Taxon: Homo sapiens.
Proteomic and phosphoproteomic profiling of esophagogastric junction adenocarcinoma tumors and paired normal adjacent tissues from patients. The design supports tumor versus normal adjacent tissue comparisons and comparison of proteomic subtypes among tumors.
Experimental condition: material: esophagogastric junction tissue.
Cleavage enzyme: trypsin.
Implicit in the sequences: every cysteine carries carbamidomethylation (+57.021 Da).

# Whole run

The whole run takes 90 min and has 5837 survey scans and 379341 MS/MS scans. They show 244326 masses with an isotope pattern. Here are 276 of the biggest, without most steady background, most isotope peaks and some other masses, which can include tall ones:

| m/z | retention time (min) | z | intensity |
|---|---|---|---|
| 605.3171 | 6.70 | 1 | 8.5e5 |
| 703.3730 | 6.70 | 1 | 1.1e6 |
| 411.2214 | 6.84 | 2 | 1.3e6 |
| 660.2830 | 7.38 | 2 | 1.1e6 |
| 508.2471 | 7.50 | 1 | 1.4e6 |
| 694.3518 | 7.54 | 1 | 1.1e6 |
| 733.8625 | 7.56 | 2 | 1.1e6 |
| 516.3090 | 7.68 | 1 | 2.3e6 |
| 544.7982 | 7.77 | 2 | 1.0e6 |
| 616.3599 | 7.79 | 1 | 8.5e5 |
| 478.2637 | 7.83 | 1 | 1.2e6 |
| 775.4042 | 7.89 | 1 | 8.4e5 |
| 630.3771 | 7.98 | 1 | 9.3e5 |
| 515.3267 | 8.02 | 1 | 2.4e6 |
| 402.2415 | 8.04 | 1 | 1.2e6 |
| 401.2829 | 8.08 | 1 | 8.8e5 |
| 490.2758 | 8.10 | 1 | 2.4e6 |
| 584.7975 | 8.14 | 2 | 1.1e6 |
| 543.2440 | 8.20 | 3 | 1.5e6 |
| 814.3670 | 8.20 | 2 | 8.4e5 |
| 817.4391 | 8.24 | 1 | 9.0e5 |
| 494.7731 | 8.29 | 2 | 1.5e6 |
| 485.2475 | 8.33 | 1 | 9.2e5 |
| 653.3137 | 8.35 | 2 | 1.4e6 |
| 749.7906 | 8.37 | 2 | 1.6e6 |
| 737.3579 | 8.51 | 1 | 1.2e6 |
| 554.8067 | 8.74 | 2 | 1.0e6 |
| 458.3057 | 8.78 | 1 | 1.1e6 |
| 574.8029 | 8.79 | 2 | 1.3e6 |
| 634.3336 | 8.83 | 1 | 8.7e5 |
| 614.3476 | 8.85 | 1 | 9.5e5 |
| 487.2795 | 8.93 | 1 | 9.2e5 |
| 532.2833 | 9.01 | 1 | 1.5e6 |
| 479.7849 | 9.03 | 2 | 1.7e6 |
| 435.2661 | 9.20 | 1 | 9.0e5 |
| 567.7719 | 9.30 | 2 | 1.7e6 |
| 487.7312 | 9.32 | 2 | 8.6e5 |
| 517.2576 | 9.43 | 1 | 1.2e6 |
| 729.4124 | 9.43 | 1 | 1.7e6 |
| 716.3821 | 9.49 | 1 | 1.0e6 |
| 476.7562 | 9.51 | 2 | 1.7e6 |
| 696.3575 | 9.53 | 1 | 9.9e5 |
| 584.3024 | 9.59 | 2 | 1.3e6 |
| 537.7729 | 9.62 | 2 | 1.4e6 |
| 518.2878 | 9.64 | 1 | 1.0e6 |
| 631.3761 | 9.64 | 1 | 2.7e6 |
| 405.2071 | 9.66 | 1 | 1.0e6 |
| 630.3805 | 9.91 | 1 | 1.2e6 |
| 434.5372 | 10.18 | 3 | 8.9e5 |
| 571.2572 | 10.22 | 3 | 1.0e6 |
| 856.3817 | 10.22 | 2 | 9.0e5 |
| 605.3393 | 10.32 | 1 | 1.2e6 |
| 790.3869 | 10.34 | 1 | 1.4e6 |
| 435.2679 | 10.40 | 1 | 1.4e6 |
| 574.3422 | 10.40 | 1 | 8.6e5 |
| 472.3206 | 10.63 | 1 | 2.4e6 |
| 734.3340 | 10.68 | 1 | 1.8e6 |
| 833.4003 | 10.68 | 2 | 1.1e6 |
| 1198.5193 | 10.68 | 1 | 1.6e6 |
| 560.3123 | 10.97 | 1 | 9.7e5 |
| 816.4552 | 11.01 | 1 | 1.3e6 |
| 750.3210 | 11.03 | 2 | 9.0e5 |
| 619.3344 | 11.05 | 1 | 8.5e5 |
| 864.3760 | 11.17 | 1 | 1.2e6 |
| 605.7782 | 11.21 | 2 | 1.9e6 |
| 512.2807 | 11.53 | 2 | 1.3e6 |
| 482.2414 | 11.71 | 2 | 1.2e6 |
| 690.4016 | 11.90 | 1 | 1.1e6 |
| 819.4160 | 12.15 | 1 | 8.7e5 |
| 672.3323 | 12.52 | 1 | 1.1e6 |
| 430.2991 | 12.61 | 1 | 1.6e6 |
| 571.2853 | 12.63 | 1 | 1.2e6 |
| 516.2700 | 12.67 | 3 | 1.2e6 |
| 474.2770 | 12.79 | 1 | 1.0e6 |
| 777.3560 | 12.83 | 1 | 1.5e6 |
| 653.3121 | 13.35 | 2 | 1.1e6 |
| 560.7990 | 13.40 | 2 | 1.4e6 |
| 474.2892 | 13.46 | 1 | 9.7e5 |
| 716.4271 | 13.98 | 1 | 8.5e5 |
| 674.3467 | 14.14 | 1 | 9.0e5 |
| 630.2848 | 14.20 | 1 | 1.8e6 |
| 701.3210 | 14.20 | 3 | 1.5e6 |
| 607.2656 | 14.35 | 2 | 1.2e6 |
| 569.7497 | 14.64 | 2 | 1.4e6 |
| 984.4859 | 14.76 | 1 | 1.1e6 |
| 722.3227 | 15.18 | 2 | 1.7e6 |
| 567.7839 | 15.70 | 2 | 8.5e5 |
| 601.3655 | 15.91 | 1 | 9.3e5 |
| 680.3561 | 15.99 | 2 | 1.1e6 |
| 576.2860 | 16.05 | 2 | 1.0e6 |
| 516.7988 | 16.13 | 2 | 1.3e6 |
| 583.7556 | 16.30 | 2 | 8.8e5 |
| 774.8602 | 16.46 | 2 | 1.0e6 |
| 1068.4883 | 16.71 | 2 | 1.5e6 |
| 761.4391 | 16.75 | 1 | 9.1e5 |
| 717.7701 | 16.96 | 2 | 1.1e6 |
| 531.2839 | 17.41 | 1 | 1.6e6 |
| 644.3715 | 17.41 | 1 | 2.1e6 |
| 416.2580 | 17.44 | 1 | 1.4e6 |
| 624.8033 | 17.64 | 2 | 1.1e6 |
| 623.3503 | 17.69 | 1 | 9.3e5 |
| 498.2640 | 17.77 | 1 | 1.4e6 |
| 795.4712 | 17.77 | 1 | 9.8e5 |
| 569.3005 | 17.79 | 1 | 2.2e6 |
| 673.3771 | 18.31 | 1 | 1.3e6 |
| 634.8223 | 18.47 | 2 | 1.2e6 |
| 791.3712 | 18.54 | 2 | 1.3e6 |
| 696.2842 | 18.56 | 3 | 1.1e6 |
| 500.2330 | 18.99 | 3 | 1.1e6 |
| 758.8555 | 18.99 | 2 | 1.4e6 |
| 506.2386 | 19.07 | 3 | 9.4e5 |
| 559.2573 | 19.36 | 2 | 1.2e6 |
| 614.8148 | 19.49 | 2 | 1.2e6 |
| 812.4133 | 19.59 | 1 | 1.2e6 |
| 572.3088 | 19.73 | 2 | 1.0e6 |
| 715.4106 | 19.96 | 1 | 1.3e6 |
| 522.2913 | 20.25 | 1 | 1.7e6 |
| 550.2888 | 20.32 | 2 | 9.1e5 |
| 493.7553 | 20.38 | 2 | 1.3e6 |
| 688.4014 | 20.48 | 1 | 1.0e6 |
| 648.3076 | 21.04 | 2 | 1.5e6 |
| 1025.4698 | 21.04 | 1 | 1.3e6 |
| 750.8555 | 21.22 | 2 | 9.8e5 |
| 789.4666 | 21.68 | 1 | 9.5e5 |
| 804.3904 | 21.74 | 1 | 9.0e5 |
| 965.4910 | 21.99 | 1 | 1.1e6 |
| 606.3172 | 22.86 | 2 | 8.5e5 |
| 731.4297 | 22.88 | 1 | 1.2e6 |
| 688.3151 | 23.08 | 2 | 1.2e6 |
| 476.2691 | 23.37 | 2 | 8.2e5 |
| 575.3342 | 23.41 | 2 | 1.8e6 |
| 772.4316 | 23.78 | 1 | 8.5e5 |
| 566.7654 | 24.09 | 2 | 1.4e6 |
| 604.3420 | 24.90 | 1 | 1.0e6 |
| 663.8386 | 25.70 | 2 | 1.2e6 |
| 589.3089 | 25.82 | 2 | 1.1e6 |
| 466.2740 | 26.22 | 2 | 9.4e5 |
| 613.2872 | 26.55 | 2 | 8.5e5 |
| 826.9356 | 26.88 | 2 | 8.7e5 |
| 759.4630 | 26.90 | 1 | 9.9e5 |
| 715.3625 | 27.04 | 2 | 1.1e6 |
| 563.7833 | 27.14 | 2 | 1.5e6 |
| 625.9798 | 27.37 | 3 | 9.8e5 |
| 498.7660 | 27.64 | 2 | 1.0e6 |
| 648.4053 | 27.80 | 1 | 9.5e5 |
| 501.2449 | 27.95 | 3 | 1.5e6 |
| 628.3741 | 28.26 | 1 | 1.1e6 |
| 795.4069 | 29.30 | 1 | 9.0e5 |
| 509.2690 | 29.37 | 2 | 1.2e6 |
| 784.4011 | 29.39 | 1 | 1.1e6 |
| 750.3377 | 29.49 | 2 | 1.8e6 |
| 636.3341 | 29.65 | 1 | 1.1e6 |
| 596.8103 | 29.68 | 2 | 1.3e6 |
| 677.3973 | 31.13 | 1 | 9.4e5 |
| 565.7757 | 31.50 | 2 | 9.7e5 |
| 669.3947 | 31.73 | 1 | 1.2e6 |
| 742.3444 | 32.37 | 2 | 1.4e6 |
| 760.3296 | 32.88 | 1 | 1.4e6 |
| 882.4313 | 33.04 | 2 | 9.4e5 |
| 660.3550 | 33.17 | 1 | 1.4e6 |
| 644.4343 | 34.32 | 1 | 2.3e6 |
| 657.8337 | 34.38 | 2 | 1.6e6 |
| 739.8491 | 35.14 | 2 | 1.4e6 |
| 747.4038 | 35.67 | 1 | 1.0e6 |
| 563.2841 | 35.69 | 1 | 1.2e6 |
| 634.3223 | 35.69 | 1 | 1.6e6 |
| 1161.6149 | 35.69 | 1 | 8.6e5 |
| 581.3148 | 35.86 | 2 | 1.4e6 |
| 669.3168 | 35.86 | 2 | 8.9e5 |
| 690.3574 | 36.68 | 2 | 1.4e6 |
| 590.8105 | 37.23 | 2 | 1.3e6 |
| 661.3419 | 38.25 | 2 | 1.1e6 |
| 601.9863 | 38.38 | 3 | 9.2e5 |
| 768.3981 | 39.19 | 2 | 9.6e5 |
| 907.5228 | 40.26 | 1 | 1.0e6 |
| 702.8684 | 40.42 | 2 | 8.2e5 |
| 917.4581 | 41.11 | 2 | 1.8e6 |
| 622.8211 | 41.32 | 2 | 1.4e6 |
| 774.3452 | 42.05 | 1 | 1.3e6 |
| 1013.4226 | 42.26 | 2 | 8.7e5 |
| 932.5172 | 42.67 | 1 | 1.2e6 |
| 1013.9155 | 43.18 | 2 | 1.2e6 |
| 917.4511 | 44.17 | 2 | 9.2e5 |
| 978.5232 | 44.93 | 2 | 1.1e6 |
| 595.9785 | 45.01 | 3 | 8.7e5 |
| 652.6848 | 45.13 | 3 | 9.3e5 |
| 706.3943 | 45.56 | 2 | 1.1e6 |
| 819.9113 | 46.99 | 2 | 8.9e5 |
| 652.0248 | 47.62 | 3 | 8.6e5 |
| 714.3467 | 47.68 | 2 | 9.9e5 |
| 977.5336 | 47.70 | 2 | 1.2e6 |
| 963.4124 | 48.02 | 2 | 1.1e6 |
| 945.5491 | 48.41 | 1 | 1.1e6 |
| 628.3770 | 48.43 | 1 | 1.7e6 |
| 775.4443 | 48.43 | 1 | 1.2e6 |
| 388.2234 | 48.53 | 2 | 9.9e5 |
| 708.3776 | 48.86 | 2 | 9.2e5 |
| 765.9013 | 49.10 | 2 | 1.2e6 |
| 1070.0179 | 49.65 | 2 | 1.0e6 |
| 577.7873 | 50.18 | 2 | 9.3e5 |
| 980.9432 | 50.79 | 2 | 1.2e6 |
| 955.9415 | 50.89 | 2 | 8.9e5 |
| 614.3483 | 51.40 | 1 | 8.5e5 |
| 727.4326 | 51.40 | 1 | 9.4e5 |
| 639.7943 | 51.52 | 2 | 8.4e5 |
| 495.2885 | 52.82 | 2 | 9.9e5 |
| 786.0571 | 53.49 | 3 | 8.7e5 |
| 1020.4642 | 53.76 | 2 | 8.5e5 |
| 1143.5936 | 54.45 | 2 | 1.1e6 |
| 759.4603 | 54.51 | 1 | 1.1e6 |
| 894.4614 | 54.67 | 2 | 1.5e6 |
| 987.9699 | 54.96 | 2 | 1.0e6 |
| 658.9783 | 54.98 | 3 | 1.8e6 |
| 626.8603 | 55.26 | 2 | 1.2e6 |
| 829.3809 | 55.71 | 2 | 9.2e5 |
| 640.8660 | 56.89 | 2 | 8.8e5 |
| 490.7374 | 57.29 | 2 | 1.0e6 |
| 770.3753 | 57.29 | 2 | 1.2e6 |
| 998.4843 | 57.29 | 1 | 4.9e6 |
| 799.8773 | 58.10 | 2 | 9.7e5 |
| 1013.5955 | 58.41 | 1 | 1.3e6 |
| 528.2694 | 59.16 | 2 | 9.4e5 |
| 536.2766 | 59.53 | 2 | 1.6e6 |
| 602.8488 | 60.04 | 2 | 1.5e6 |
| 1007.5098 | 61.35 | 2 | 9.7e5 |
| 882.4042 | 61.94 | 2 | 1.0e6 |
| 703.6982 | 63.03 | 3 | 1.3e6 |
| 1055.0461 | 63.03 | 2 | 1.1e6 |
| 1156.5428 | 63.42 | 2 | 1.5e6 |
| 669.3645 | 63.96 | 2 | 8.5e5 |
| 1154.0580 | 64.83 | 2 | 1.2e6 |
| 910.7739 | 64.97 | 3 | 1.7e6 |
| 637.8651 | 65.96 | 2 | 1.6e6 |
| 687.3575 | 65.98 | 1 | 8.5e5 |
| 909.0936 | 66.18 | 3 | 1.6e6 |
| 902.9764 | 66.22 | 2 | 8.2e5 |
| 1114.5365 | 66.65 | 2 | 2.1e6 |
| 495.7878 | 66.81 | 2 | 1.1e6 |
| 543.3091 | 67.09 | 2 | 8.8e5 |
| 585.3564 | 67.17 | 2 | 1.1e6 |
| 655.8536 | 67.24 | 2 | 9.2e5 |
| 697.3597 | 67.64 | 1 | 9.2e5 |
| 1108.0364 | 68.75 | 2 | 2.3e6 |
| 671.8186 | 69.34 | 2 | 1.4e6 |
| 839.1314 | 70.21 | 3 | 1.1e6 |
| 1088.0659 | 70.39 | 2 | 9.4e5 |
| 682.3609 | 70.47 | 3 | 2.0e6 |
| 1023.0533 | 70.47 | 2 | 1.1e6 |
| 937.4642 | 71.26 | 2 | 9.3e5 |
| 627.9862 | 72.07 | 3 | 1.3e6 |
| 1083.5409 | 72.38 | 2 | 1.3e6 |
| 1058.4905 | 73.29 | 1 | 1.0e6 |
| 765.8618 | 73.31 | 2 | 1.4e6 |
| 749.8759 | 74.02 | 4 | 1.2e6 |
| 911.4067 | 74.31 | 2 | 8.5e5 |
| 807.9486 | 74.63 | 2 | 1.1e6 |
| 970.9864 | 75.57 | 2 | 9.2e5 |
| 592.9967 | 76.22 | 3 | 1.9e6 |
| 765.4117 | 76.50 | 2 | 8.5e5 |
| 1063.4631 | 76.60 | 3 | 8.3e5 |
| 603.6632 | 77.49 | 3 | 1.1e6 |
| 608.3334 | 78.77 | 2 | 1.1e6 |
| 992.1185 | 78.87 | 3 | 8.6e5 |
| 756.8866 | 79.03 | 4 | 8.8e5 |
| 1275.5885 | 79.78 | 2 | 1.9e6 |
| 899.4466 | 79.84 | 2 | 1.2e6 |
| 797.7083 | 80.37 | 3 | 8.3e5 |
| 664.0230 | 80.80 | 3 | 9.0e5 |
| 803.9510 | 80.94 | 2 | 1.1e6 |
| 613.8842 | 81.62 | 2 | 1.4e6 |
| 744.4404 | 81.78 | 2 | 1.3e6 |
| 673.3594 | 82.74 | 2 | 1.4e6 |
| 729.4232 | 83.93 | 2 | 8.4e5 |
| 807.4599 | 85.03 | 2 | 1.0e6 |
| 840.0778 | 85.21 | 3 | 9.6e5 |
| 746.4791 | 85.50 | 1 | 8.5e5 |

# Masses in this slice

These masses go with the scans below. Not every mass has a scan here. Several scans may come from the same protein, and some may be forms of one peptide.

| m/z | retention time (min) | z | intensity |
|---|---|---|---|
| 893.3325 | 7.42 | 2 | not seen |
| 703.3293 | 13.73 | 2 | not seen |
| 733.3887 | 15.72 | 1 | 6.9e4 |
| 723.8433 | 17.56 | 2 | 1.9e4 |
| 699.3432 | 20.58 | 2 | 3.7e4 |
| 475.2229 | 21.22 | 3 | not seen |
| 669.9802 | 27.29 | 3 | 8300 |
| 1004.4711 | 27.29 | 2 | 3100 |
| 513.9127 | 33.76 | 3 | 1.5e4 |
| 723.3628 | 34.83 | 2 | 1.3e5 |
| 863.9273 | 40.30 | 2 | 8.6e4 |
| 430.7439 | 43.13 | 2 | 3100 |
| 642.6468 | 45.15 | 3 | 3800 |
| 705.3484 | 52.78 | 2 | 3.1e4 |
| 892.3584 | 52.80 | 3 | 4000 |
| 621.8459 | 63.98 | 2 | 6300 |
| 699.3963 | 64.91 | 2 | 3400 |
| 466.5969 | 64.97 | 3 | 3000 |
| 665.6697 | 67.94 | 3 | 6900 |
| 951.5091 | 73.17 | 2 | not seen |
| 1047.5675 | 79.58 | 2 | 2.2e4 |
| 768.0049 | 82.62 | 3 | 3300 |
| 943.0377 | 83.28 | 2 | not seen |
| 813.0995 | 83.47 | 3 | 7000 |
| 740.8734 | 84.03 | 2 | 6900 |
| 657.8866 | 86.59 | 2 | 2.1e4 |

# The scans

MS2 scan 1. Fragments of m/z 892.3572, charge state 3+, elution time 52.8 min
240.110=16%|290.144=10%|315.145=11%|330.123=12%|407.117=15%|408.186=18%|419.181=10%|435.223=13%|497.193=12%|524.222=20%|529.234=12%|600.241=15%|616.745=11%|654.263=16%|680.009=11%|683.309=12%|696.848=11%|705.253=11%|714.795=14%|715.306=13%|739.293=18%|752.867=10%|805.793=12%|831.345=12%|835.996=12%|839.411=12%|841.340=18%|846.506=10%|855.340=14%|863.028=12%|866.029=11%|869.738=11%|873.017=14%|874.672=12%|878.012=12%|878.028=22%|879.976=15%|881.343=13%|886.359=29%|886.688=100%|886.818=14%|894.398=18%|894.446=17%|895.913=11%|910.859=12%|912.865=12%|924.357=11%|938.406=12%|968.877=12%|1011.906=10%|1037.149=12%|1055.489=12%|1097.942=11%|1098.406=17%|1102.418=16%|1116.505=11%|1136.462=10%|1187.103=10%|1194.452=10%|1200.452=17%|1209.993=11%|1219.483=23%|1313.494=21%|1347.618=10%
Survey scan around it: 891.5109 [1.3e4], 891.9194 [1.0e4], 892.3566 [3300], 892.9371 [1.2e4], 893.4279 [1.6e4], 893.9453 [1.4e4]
Assigned peaks:
* 408.186 = y3
* 654.263 = y5
* 1098.406 = y8
* 600.241 = y9(2+)
* 1313.494 = y10
* 910.859 = y14(2+)
* 683.309 = b6
* 855.340 = b8
* 1102.418 = b10
* 1209.993 = y20-H2O(2+)
* 886.359 = precursor-H2O(3+)
* 886.688 = precursor-NH3(3+)
Peptide matches:
* HTDESLGDCSFLNTCFHMDTCK [probable]

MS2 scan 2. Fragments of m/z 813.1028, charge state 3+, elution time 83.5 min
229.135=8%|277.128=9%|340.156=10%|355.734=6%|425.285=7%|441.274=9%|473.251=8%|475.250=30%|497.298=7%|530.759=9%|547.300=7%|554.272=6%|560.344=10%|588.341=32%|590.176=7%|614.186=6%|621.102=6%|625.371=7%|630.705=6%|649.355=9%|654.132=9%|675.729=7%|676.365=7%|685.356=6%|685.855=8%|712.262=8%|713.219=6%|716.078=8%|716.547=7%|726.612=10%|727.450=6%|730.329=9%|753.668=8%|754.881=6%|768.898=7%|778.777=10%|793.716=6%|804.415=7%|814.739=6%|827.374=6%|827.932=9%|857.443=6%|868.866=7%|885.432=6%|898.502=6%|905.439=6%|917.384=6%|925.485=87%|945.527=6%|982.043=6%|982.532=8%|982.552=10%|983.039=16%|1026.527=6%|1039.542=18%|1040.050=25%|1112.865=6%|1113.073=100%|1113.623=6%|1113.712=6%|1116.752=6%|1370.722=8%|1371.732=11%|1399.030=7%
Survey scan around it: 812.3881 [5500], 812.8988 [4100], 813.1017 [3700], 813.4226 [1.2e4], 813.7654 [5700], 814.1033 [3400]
Assigned peaks:
* 473.251 = y9(2+)
* 530.759 = y10(2+)
* 685.356 = y13(2+)
* 925.485 = y17(2+)
* 982.043 = y18(2+)
* 1039.542 = y19(2+)
* 1113.073 = y20(2+)
* 475.250 = b4
* 588.341 = b5
* 229.135 = y4-NH3(2+)
* 676.365 = y13-H2O(2+)
* 560.344 = a5
* 685.855 = y13(2+) 13C
* 982.552 = y18(2+) 13C
* 1040.050 = y19(2+) 13C
Peptide matches:
* LVFDIPVFHPLVDPTSGELDVK [probable]

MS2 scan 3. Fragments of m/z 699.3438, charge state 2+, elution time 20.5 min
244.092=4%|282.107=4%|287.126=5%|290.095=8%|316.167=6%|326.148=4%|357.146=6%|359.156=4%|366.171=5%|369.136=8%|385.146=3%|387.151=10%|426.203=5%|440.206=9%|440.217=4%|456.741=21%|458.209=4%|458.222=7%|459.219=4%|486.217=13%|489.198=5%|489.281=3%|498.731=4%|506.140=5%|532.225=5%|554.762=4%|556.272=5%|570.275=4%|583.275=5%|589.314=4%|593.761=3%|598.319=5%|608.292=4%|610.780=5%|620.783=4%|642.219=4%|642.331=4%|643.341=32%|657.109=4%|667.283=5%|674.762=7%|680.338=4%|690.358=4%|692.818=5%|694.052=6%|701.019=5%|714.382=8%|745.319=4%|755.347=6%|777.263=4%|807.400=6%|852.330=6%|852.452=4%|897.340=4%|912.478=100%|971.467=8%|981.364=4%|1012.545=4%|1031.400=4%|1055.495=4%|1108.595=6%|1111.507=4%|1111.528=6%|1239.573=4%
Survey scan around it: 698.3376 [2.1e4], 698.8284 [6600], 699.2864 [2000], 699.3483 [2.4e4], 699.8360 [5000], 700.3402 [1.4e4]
Assigned peaks:
* 643.341 = y7
* 714.382 = y8
* 912.478 = y10
* 456.741 = y10(2+)
* 1108.595 = y12
* 598.319 = y13(2+)
* 290.095 = b3
* 387.151 = b4
* 486.217 = b5
* 583.275 = b6
* 755.347 = b8
* 589.314 = y13-H2O(2+)
* 369.136 = b4-H2O
* 359.156 = a4
* 458.222 = a5
Peptide matches:
* SDSPVPTAPTSGGPK [confident]

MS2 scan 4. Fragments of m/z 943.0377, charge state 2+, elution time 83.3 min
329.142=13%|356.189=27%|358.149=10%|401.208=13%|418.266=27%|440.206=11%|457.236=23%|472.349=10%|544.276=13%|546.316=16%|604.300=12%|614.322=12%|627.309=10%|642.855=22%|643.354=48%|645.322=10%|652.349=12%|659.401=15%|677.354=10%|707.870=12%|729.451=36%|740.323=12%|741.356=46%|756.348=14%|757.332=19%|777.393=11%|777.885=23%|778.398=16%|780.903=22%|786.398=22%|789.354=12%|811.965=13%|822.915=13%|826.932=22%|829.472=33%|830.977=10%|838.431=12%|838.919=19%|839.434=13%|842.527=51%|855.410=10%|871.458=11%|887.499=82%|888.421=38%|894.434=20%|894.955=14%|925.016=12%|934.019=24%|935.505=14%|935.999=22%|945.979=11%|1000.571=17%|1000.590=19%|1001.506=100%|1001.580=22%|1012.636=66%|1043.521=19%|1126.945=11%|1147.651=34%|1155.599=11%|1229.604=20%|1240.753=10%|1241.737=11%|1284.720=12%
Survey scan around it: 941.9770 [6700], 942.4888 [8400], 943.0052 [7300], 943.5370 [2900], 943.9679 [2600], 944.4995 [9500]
Assigned peaks:
* 472.349 = y4
* 729.451 = y6
* 842.527 = y7
* 1012.636 = y9
* 1240.753 = y11
* 829.472 = y15(2+)
* 356.189 = b3
* 457.236 = b4
* 544.276 = b5
* 645.322 = b6
* 1043.521 = b10
* 440.206 = b4-NH3
* 627.309 = b6-H2O
* 756.348 = b7-H2O
* 757.332 = b7-NH3
* 855.410 = b8-H2O
* 934.019 = precursor-H2O(2+)
Peptide matches:
* NLQTSTEVGLIEQVLLK [confident]

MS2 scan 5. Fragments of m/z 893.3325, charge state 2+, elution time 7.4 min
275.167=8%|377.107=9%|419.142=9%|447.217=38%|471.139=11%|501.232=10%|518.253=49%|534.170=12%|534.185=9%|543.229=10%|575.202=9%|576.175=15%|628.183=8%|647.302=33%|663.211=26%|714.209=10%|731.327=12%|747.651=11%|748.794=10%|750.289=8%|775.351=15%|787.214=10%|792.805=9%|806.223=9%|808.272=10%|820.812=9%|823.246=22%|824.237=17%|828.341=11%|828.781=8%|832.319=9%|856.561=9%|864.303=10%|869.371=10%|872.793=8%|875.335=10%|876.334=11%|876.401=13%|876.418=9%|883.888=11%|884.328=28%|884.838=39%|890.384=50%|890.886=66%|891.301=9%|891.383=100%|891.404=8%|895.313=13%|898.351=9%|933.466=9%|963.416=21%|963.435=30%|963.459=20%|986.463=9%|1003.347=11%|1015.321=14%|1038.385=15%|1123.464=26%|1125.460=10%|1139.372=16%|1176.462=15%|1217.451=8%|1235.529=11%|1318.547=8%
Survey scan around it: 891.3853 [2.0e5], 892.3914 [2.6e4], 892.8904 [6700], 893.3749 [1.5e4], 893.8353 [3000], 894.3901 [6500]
Assigned peaks:
* 275.167 = y2
* 447.217 = y4
* 518.253 = y5
* 647.302 = y6
* 775.351 = y7
* 876.401 = y8
* 963.435 = y9
* 1123.464 = y10
* 748.794 = y13(2+)
* 419.142 = b4
* 534.170 = b5
* 663.211 = b6
* 823.246 = b7
* 1139.372 = b10
* 501.232 = y5-NH3
* 884.328 = precursor-H2O(2+)
* 884.838 = precursor-NH3(2+)
Peptide matches:
* SDSEDECSTQEADGQK [confident]

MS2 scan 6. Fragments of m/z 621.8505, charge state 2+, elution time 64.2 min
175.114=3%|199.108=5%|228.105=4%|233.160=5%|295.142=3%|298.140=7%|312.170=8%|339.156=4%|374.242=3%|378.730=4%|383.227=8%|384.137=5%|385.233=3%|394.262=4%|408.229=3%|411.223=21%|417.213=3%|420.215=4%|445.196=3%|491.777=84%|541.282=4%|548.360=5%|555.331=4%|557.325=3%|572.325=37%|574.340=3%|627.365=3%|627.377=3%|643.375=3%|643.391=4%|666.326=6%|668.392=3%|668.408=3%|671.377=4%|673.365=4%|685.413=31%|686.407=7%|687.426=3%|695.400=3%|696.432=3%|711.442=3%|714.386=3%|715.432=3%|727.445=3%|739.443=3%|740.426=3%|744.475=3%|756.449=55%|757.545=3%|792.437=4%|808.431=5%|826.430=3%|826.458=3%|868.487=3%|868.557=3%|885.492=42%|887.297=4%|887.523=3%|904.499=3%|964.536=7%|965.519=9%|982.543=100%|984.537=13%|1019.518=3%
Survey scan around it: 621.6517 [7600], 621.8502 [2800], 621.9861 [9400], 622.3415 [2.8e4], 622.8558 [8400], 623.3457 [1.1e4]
Assigned peaks:
* 572.325 = y4
* 685.413 = y5
* 756.449 = y6
* 378.730 = y6(2+)
* 885.492 = y7
* 982.543 = y8
* 491.777 = y8(2+)
* 671.377 = b6
* 408.229 = y3-NH3
* 668.392 = y5-NH3
* 964.536 = y8-H2O
* 965.519 = y8-NH3
* 643.375 = a6
* 298.140 = PEA internal
* 374.242 = LFL internal
* 411.223 = LPEA internal
Peptide matches:
* FLPEALFLHR [confident]

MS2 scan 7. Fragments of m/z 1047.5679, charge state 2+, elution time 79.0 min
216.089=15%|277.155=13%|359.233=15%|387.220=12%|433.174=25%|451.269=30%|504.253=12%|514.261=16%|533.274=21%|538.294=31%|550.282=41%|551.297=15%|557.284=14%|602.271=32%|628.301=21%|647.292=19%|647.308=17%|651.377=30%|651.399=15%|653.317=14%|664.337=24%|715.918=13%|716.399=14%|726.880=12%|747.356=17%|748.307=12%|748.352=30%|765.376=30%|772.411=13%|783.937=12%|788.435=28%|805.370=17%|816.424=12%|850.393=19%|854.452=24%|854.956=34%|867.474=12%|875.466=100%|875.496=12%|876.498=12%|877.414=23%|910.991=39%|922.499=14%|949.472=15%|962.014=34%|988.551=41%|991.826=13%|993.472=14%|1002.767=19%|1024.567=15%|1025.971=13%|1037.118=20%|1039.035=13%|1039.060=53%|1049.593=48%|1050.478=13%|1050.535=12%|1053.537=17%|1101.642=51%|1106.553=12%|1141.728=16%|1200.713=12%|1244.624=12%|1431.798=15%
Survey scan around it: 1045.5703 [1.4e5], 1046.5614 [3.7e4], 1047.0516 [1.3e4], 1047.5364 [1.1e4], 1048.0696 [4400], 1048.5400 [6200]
Assigned peaks:
* 451.269 = y3
* 538.294 = y4
* 651.377 = y5
* 788.435 = y6
* 875.466 = y7
* 988.551 = y8
* 1101.642 = y9
* 1200.713 = y10
* 854.452 = y14(2+)
* 910.991 = y15(2+)
* 387.220 = b4
* 550.282 = b5
* 765.376 = b7
* 993.472 = b9
* 1106.553 = b10
* 647.308 = b6-NH3
* 747.356 = b7-H2O
* 748.352 = b7-NH3
* 1039.035 = precursor-NH3(2+)
* 277.155 = LY internal
* 854.956 = y14(2+) 13C
Peptide matches:
* ATTLYNTEVLLSHLSYLR [confident]

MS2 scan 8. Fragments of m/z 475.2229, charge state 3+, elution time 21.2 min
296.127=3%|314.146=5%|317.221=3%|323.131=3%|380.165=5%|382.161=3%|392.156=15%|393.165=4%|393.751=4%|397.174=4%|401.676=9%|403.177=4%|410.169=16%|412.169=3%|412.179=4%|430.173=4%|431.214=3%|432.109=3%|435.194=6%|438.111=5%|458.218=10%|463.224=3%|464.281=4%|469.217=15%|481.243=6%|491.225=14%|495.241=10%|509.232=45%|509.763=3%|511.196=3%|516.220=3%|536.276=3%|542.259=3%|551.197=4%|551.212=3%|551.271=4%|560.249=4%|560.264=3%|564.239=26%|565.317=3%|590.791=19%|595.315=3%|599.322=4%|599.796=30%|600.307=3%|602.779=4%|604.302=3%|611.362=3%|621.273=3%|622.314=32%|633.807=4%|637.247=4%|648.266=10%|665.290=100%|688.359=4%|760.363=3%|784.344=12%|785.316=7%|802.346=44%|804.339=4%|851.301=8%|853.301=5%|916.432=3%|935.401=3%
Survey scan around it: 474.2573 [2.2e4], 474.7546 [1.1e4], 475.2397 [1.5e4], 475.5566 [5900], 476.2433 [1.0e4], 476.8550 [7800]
Assigned peaks: no assignments
Peptide matches: no reliable match

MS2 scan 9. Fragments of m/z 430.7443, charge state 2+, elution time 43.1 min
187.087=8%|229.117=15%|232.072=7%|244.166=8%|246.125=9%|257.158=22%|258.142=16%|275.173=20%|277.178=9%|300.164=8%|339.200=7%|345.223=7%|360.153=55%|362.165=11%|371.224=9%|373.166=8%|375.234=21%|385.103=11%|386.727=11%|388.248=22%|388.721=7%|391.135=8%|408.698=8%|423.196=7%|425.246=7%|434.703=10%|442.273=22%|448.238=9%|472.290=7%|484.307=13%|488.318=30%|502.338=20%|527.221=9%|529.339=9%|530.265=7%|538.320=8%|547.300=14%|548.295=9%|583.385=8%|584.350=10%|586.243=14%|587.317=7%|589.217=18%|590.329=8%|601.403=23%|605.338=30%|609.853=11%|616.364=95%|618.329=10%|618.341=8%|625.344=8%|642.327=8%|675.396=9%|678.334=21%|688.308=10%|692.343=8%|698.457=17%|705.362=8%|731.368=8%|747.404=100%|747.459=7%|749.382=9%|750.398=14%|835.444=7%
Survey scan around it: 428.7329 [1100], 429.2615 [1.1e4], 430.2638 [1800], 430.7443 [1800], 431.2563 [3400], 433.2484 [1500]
Assigned peaks:
* 275.173 = y2
* 388.248 = y3
* 616.364 = y5
* 747.404 = y6
* 360.153 = b3
* 257.158 = y2-H2O
* 258.142 = y2-NH3
* 371.224 = y3-NH3
* 484.307 = y4-NH3
Peptide matches:
* LMDLLQK [likely]
Probably mixed in: YPLLISR (2+, m/z 431.26): y3 375.234, y4 488.318, y5 601.403, y6 698.457

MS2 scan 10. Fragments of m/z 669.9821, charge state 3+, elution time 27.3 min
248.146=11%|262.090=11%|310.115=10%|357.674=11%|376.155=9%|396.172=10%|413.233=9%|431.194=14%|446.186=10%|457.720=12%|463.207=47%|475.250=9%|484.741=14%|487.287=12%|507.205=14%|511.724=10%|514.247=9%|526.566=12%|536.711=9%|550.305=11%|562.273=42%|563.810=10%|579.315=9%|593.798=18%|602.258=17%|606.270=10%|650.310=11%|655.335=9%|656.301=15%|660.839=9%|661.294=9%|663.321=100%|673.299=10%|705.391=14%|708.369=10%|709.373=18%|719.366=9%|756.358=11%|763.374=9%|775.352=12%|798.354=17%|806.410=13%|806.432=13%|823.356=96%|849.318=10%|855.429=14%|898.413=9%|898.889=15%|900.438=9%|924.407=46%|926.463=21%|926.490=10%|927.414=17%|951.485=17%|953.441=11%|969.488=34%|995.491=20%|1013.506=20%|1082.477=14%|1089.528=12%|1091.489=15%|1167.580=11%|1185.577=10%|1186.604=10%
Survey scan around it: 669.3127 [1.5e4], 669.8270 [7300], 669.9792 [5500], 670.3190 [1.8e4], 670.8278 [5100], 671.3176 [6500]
Assigned peaks:
* 463.207 = y3
* 562.273 = y4
* 663.321 = y5
* 823.356 = y6
* 924.407 = y7
* 1082.477 = y9
* 798.354 = y14(2+)
* 898.413 = y16(2+)
* 413.233 = b4
* 550.305 = b5
* 708.369 = b7
* 855.429 = b8
* 926.463 = b9
* 1013.506 = b10
* 1185.577 = b12
* 446.186 = y3-NH3
* 995.491 = b10-H2O
* 1167.580 = b12-H2O
Peptide matches:
* LVEAHGTFASATCTVCQR [confident]

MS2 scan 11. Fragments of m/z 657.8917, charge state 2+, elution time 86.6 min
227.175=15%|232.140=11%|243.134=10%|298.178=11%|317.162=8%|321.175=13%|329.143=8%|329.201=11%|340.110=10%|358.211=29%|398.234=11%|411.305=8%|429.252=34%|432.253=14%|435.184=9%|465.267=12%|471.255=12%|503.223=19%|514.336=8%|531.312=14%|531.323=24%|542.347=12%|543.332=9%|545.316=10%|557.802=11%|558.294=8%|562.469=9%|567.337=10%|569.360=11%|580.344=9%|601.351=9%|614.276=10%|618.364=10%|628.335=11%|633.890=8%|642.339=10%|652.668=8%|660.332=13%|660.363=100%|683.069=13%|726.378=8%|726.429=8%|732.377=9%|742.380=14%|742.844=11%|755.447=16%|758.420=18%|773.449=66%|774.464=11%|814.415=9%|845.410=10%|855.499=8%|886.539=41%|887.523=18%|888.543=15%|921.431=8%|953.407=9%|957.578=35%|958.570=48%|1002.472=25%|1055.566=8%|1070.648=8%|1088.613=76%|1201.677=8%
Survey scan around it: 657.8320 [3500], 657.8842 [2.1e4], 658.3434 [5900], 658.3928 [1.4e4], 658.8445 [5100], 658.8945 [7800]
Assigned peaks:
* 232.140 = y2
* 432.253 = y4
* 531.323 = y5
* 660.363 = y6
* 773.449 = y7
* 886.539 = y8
* 957.578 = y9
* 1088.613 = y10
* 1201.677 = y11
* 601.351 = y11(2+)
* 227.175 = b2
* 358.211 = b3
* 429.252 = b4
* 542.347 = b5
* 755.447 = y7-H2O
* 243.134 = LE internal
Peptide matches:
* ILMALLEVLSGR [confident]

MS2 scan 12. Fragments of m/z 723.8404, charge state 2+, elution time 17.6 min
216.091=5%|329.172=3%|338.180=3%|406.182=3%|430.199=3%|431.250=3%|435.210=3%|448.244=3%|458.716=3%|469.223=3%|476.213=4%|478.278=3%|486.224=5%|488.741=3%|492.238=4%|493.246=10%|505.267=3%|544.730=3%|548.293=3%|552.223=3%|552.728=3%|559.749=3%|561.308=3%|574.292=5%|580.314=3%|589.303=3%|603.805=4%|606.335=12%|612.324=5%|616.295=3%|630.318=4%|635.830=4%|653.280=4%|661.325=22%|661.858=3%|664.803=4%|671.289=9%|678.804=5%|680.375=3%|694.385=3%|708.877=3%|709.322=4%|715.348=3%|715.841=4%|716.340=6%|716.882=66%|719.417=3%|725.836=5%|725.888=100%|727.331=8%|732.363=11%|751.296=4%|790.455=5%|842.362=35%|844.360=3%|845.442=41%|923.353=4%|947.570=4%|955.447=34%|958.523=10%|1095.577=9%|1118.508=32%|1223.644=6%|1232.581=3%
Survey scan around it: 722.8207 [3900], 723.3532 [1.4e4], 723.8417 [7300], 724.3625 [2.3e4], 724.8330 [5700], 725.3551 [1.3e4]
Assigned peaks:
* 727.331 = y6
* 842.362 = y7
* 955.447 = y8
* 1118.508 = y9
* 559.749 = y9(2+)
* 616.295 = y10(2+)
* 492.238 = b4
* 709.322 = y6-H2O
* 469.223 = y8-H2O(2+)
* 664.803 = y11-NH3(2+)
Peptide matches:
* TNIYLDEEGHQK [probable]

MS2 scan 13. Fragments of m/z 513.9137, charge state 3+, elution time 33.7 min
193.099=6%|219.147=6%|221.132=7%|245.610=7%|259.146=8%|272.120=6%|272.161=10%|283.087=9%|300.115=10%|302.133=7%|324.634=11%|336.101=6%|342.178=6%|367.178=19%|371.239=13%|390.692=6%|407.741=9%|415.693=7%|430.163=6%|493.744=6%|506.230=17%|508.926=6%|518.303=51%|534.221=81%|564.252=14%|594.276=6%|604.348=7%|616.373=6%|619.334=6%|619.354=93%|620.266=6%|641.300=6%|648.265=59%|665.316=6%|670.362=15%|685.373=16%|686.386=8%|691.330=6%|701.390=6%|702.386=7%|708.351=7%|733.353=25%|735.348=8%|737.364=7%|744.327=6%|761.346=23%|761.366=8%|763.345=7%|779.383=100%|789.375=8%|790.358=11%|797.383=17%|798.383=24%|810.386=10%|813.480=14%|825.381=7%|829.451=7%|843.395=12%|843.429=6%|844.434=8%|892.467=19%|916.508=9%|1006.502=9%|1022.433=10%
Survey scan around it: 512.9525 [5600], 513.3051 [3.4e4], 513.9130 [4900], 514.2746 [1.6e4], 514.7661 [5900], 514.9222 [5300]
Assigned peaks: no assignments
Peptide matches: no confident match

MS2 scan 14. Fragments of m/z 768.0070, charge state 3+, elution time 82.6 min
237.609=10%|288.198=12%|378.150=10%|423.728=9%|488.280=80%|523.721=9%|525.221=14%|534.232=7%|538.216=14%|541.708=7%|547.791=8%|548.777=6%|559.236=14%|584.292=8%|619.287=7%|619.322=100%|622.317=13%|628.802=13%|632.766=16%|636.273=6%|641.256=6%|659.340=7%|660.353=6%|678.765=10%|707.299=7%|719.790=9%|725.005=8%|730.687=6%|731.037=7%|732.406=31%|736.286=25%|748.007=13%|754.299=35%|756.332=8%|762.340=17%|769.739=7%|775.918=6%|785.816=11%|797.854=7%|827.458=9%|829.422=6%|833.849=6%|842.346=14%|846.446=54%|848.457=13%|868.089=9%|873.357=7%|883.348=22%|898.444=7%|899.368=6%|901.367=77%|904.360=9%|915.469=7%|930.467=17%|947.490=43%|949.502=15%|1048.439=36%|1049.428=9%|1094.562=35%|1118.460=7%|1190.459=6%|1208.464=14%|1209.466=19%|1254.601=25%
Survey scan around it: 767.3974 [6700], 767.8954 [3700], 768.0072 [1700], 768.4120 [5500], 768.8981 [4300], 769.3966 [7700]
Assigned peaks:
* 288.198 = y2
* 488.280 = y4
* 619.322 = y5
* 732.406 = y6
* 846.446 = y7
* 423.728 = y7(2+)
* 947.490 = y8
* 1094.562 = y9
* 547.791 = y9(2+)
* 1254.601 = y10
* 538.216 = b5
* 754.299 = b7
* 901.367 = b8
* 1048.439 = b9
* 1208.464 = b10
* 785.816 = b13(2+)
* 842.346 = b14(2+)
* 829.422 = y7-NH3
* 930.467 = y8-NH3
* 619.287 = y10-NH3(2+)
* 736.286 = b7-H2O
* 883.348 = b8-H2O
* 1190.459 = b10-H2O
* 719.790 = b12-H2O(2+)
* 833.849 = b14-NH3(2+)
* 899.368 = b15-NH3(2+)
* 762.340 = precursor-NH3(3+)
* 1209.466 = b10 13C
Peptide matches:
* EHAEADTFFCFTNLMAEIR [confident]

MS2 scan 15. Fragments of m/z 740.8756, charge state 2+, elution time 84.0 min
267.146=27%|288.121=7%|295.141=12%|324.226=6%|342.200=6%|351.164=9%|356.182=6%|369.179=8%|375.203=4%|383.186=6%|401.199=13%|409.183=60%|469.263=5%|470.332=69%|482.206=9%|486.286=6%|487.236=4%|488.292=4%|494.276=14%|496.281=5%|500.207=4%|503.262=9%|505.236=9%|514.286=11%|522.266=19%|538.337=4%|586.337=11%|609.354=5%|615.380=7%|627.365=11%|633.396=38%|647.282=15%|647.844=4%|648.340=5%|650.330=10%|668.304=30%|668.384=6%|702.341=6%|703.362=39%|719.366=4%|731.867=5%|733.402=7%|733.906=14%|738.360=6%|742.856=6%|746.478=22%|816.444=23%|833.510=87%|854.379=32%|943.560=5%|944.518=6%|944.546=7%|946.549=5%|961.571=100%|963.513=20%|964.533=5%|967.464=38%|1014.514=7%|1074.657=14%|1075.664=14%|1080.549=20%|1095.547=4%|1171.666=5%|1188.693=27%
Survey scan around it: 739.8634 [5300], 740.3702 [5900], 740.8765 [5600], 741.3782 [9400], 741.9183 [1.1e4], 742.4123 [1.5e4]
Assigned peaks:
* 668.304 = y5
* 854.379 = y6
* 967.464 = y7
* 1080.549 = y8
* 647.844 = y10(2+)
* 288.121 = b3
* 401.199 = b4
* 514.286 = b5
* 627.365 = b6
* 487.236 = y4-H2O
* 383.186 = b4-H2O
* 496.281 = b5-H2O
* 609.354 = b6-H2O
* 486.286 = a5
* 731.867 = precursor-H2O(2+)
* 648.340 = y10(2+) 13C
Peptide matches:
* DATLLLWYWSGR [confident]

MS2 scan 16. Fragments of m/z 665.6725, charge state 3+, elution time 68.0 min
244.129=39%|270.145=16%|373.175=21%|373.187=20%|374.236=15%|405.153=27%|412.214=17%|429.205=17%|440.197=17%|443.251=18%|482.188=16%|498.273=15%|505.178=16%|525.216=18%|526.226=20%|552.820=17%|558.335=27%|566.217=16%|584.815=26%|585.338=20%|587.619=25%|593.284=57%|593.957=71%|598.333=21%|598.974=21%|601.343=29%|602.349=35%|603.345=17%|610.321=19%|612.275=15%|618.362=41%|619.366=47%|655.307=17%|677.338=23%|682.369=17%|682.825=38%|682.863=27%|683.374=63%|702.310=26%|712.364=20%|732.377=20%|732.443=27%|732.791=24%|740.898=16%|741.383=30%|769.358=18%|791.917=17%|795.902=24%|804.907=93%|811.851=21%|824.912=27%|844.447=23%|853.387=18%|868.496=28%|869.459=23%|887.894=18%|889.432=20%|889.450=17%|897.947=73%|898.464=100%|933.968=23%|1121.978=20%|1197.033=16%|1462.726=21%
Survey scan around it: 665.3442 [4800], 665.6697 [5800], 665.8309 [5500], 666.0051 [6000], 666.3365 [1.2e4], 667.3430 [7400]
Assigned peaks:
* 374.236 = y3
* 618.362 = y5
* 868.496 = y7
* 552.820 = y9(2+)
* 601.343 = y10(2+)
* 804.907 = y13(2+)
* 897.947 = y14(2+)
* 1462.726 = y12-NH3
* 795.902 = y13-H2O(2+)
* 889.432 = y14-NH3(2+)
* 373.187 = PFQ internal
Peptide matches:
* SLWEDYPHVHLPFQVK [probable]

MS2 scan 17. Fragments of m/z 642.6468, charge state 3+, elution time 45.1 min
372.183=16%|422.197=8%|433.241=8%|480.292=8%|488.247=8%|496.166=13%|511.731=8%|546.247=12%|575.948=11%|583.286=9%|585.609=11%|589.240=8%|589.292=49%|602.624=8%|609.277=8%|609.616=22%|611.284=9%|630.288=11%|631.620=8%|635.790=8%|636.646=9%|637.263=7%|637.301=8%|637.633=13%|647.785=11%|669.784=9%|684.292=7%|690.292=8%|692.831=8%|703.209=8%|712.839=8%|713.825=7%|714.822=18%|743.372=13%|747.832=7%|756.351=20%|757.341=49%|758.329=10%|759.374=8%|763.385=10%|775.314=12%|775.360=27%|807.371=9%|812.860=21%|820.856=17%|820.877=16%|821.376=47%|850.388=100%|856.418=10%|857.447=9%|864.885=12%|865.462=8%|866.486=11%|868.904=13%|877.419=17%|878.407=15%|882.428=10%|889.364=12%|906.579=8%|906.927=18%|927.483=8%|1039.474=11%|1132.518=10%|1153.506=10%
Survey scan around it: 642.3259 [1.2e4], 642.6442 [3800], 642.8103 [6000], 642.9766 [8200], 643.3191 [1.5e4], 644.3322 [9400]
Assigned peaks:
* 630.288 = y4
* 743.372 = y5
* 713.825 = y11(2+)
* 757.341 = y12(2+)
* 850.388 = y14(2+)
* 906.927 = y15(2+)
* 583.286 = b11-H2O(2+)
* 636.646 = precursor-H2O(3+)
Peptide matches:
* LISVSSEGHCIIYYER [probable]

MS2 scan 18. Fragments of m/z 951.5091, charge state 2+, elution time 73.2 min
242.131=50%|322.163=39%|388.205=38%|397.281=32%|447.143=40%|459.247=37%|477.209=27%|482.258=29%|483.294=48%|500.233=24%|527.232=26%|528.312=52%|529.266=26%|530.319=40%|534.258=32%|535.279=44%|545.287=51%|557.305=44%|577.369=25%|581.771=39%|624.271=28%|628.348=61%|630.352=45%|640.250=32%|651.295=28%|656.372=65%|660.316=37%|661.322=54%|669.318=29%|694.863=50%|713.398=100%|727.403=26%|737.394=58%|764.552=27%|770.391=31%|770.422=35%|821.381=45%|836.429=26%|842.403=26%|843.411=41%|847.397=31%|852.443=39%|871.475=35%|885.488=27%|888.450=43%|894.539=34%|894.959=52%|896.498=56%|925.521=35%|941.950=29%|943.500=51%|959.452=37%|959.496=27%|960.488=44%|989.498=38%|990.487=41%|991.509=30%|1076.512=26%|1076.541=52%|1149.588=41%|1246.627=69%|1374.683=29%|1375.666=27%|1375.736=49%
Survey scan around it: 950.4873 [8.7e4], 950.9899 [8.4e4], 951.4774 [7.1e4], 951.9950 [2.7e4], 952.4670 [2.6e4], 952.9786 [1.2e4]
Assigned peaks:
* 534.258 = y4
* 888.450 = y8
* 989.498 = y9
* 1076.541 = y10
* 1246.627 = y12
* 1374.683 = y14
* 737.394 = y15(2+)
* 852.443 = y17(2+)
* 528.312 = b5
* 656.372 = b7
* 713.398 = b8
Peptide matches:
* VVVMVGAGISTPSGIPDFR [confident]

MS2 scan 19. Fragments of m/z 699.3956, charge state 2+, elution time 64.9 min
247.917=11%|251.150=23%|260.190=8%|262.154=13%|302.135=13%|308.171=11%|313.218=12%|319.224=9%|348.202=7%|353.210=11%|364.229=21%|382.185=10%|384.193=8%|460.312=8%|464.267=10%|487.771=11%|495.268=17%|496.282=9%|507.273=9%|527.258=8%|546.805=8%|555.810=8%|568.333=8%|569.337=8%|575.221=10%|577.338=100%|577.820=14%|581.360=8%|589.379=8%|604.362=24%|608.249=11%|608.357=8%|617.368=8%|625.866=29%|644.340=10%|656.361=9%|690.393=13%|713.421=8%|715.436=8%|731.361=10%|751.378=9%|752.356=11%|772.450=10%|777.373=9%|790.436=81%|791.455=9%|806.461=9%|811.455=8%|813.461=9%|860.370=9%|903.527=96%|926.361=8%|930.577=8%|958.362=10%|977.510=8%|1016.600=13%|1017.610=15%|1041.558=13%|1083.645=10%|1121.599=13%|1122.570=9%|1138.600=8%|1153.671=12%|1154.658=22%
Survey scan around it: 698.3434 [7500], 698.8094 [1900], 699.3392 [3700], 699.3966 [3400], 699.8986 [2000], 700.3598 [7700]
Assigned peaks:
* 460.312 = y4
* 604.362 = y6
* 790.436 = y7
* 903.527 = y8
* 1016.600 = y9
* 1153.671 = y10
* 577.338 = y10(2+)
* 625.866 = y11(2+)
* 382.185 = b3
* 495.268 = b4
* 608.357 = b5
* 1138.600 = b10
* 568.333 = y10-H2O(2+)
* 690.393 = precursor-H2O(2+)
* 251.150 = HL internal
* 348.202 = PHL internal
* 1017.610 = y9 13C
Peptide matches:
* FPHLLWSGTVLK [confident]

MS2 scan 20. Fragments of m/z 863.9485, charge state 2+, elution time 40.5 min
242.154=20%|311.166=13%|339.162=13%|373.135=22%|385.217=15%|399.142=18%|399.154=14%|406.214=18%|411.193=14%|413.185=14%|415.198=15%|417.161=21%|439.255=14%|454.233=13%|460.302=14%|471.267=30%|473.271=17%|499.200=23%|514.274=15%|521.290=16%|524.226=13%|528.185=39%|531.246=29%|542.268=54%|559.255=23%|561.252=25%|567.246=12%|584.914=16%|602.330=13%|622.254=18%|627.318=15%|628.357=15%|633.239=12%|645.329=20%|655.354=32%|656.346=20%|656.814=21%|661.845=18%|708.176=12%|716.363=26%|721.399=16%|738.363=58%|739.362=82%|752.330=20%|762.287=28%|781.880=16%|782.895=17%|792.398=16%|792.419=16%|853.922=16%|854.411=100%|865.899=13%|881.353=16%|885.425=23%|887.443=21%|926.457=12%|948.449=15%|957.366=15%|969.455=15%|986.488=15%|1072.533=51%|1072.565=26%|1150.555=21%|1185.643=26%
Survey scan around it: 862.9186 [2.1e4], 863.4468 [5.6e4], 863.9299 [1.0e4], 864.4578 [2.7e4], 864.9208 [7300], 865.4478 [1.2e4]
Assigned peaks:
* 1072.533 = y9
* 1185.643 = y10
* 661.845 = y11(2+)
* 542.268 = b4
* 655.354 = b5
* 792.419 = b6
* 781.880 = b13-H2O(2+)
* 514.274 = a4
Peptide matches:
* YQLHLHESCVLSLK [probable]

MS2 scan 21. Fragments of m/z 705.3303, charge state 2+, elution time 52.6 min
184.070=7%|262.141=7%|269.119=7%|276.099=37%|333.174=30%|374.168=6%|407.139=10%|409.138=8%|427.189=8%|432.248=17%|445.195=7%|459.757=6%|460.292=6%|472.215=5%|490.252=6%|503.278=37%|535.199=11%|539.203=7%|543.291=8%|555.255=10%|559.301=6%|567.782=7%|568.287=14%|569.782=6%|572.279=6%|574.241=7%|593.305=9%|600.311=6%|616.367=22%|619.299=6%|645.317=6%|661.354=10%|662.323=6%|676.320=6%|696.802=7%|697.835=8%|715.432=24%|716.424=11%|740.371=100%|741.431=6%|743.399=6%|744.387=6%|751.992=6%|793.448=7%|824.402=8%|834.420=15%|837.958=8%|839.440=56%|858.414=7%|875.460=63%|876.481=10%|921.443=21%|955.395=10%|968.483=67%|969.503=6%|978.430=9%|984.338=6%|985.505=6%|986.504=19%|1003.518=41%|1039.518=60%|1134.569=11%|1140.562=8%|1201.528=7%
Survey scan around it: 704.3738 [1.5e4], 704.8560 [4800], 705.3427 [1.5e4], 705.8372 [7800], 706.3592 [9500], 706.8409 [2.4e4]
Assigned peaks:
* 262.141 = y2
* 333.174 = y3
* 432.248 = y4
* 503.278 = y5
* 616.367 = y6
* 715.432 = y7
* 875.460 = y8
* 1003.518 = y9
* 1134.569 = y10
* 567.782 = y10(2+)
* 276.099 = b3
* 407.139 = b4
* 535.199 = b5
* 978.430 = b9
* 985.505 = y9-H2O
* 986.504 = y9-NH3
Peptide matches:
* SGMMQCVIAVADK [confident]

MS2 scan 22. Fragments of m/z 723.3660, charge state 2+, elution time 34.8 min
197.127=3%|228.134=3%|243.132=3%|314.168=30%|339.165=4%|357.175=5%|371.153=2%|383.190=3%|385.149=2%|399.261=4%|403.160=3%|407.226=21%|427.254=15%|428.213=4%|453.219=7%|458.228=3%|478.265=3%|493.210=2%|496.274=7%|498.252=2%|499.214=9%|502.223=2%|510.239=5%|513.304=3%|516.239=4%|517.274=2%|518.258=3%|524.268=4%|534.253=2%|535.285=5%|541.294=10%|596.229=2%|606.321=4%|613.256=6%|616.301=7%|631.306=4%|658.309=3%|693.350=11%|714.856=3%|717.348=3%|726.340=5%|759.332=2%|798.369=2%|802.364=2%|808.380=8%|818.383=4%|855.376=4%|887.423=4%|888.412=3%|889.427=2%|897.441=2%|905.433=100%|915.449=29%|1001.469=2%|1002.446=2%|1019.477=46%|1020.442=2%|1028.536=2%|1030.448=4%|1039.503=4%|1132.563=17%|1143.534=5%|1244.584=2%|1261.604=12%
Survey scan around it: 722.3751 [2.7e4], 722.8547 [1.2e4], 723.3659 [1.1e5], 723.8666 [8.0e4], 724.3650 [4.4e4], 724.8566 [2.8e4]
Assigned peaks:
* 407.226 = y3
* 535.285 = y4
* 606.321 = y5
* 693.350 = y6
* 808.380 = y7
* 905.433 = y8
* 453.219 = y8(2+)
* 1019.477 = y9
* 510.239 = y9(2+)
* 1132.563 = y10
* 1261.604 = y11
* 631.306 = y11(2+)
* 314.168 = b3
* 427.254 = b4
* 541.294 = b5
* 1039.503 = b10
* 517.274 = y4-H2O
* 518.258 = y4-NH3
* 887.423 = y8-H2O
* 888.412 = y8-NH3
* 1001.469 = y9-H2O
* 1002.446 = y9-NH3
* 1244.584 = y11-NH3
* 524.268 = b5-NH3
* 399.261 = a4
* 513.304 = a5
* 714.856 = precursor-NH3(2+)
* 228.134 = IN internal
* 243.132 = IE internal
* 339.165 = EIN-H2O internal
* 357.175 = EIN internal
* 371.153 = PDSA internal
* 499.214 = PDSAQ internal
Peptide matches:
* AIEINPDSAQPYK [confident]

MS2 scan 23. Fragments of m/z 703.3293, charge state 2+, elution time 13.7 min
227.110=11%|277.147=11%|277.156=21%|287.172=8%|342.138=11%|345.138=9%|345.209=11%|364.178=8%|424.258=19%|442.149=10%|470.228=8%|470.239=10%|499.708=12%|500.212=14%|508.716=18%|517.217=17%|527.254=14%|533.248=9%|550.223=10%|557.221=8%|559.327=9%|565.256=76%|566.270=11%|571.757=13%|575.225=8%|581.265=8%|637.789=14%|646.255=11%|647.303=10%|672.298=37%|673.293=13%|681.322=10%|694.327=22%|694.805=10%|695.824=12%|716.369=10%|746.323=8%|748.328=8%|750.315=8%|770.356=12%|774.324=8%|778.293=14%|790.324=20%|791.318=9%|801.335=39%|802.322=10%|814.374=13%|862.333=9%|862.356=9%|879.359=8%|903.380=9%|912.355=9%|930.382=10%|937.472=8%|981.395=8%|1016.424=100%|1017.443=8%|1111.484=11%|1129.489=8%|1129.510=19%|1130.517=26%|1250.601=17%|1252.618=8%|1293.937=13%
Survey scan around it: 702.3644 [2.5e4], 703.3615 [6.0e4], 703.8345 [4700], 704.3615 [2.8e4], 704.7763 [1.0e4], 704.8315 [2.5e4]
Assigned peaks:
* 227.110 = y2
* 342.138 = y3
* 470.239 = y4
* 672.298 = y6
* 801.335 = y7
* 1016.424 = y9
* 508.716 = y9(2+)
* 1129.510 = y10
* 565.256 = y10(2+)
* 277.156 = b2
* 1250.601 = b11
* 912.355 = y8-NH3
* 499.708 = y9-H2O(2+)
* 500.212 = y9-NH3(2+)
* 1111.484 = y10-H2O
* 637.789 = y11-H2O(2+)
* 716.369 = b6-H2O
* 581.265 = b10-H2O(2+)
* 694.327 = precursor-H2O(2+)
* 345.138 = SQE internal
Peptide matches:
* LYISQESDKDAH [confident]

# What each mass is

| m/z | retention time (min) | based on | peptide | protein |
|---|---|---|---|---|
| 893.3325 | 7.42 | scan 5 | SDSEDECSTQEADGQK | PI4KA (or a close relative) |
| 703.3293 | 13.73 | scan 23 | LYISQESDKDAH | PI4KA |
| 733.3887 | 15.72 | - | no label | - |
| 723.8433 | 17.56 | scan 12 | TNIYLDEEGHQK | PI4KA |
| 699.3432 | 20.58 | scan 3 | SDSPVPTAPTSGGPK | METTL3 |
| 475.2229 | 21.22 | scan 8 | no label | - |
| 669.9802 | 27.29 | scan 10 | LVEAHGTFASATCTVCQR | SIRT3 |
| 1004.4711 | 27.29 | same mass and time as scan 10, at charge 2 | LVEAHGTFASATCTVCQR | SIRT3 |
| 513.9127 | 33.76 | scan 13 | no label | - |
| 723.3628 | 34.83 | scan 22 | AIEINPDSAQPYK | ST13 (or a close relative) |
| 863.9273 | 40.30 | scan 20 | YQLHLHESCVLSLK | TLE3 (or a close relative) |
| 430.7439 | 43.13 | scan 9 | LMDLLQK (uncertain) | DDX41, if the peptide is right |
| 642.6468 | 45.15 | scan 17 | LISVSSEGHCIIYYER | NBEA |
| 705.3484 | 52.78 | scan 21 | SGMMQCVIAVADK | PI4KA |
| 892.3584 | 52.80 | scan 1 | HTDESLGDCSFLNTCFHMDTCK | METTL3 |
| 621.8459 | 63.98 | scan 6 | FLPEALFLHR | ALG3 |
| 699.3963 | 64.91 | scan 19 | FPHLLWSGTVLK | PI4KA |
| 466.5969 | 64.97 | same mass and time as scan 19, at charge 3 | FPHLLWSGTVLK | PI4KA |
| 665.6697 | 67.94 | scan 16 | SLWEDYPHVHLPFQVK | TRAM2 |
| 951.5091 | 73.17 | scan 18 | VVVMVGAGISTPSGIPDFR | SIRT3 |
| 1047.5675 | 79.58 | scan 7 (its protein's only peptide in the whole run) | ATTLYNTEVLLSHLSYLR | FLI1 (rests on one peptide) |
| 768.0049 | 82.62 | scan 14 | EHAEADTFFCFTNLMAEIR | TBC1D13 |
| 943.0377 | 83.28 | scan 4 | NLQTSTEVGLIEQVLLK | NBEA |
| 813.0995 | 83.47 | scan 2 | LVFDIPVFHPLVDPTSGELDVK | AKTIP |
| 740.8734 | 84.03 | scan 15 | DATLLLWYWSGR | NBEA |
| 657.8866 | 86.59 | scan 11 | ILMALLEVLSGR | CLMN |

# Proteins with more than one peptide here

- Scans 1 and 3: 2 peptides of N(6)-adenosine-methyltransferase catalytic subunit METTL3 (METTL3, Q86U44). These scans cover residues 48-62 and 306-327 of its 580 residues.
- Scans 4, 15 and 17: 3 peptides of Neurobeachin (NBEA, Q8NFP9). These scans cover residues 150-166, 2745-2756 and 2828-2843 of its 2946 residues.
- Scans 5, 12, 19, 21 and 23: 5 peptides of Phosphatidylinositol 4-kinase alpha (PI4KA, P42356). These scans cover residues 599-610, 930-942, 997-1008, 1693-1704 and 1826-1841 of its 2102 residues. 1 of the peptides could also come from a close relative.
- Scans 10 and 18: 2 peptides of NAD-dependent protein deacetylase sirtuin-3, mitochondrial (SIRT3, Q9NTG7). These scans cover residues 140-158 and 244-261 of its 399 residues.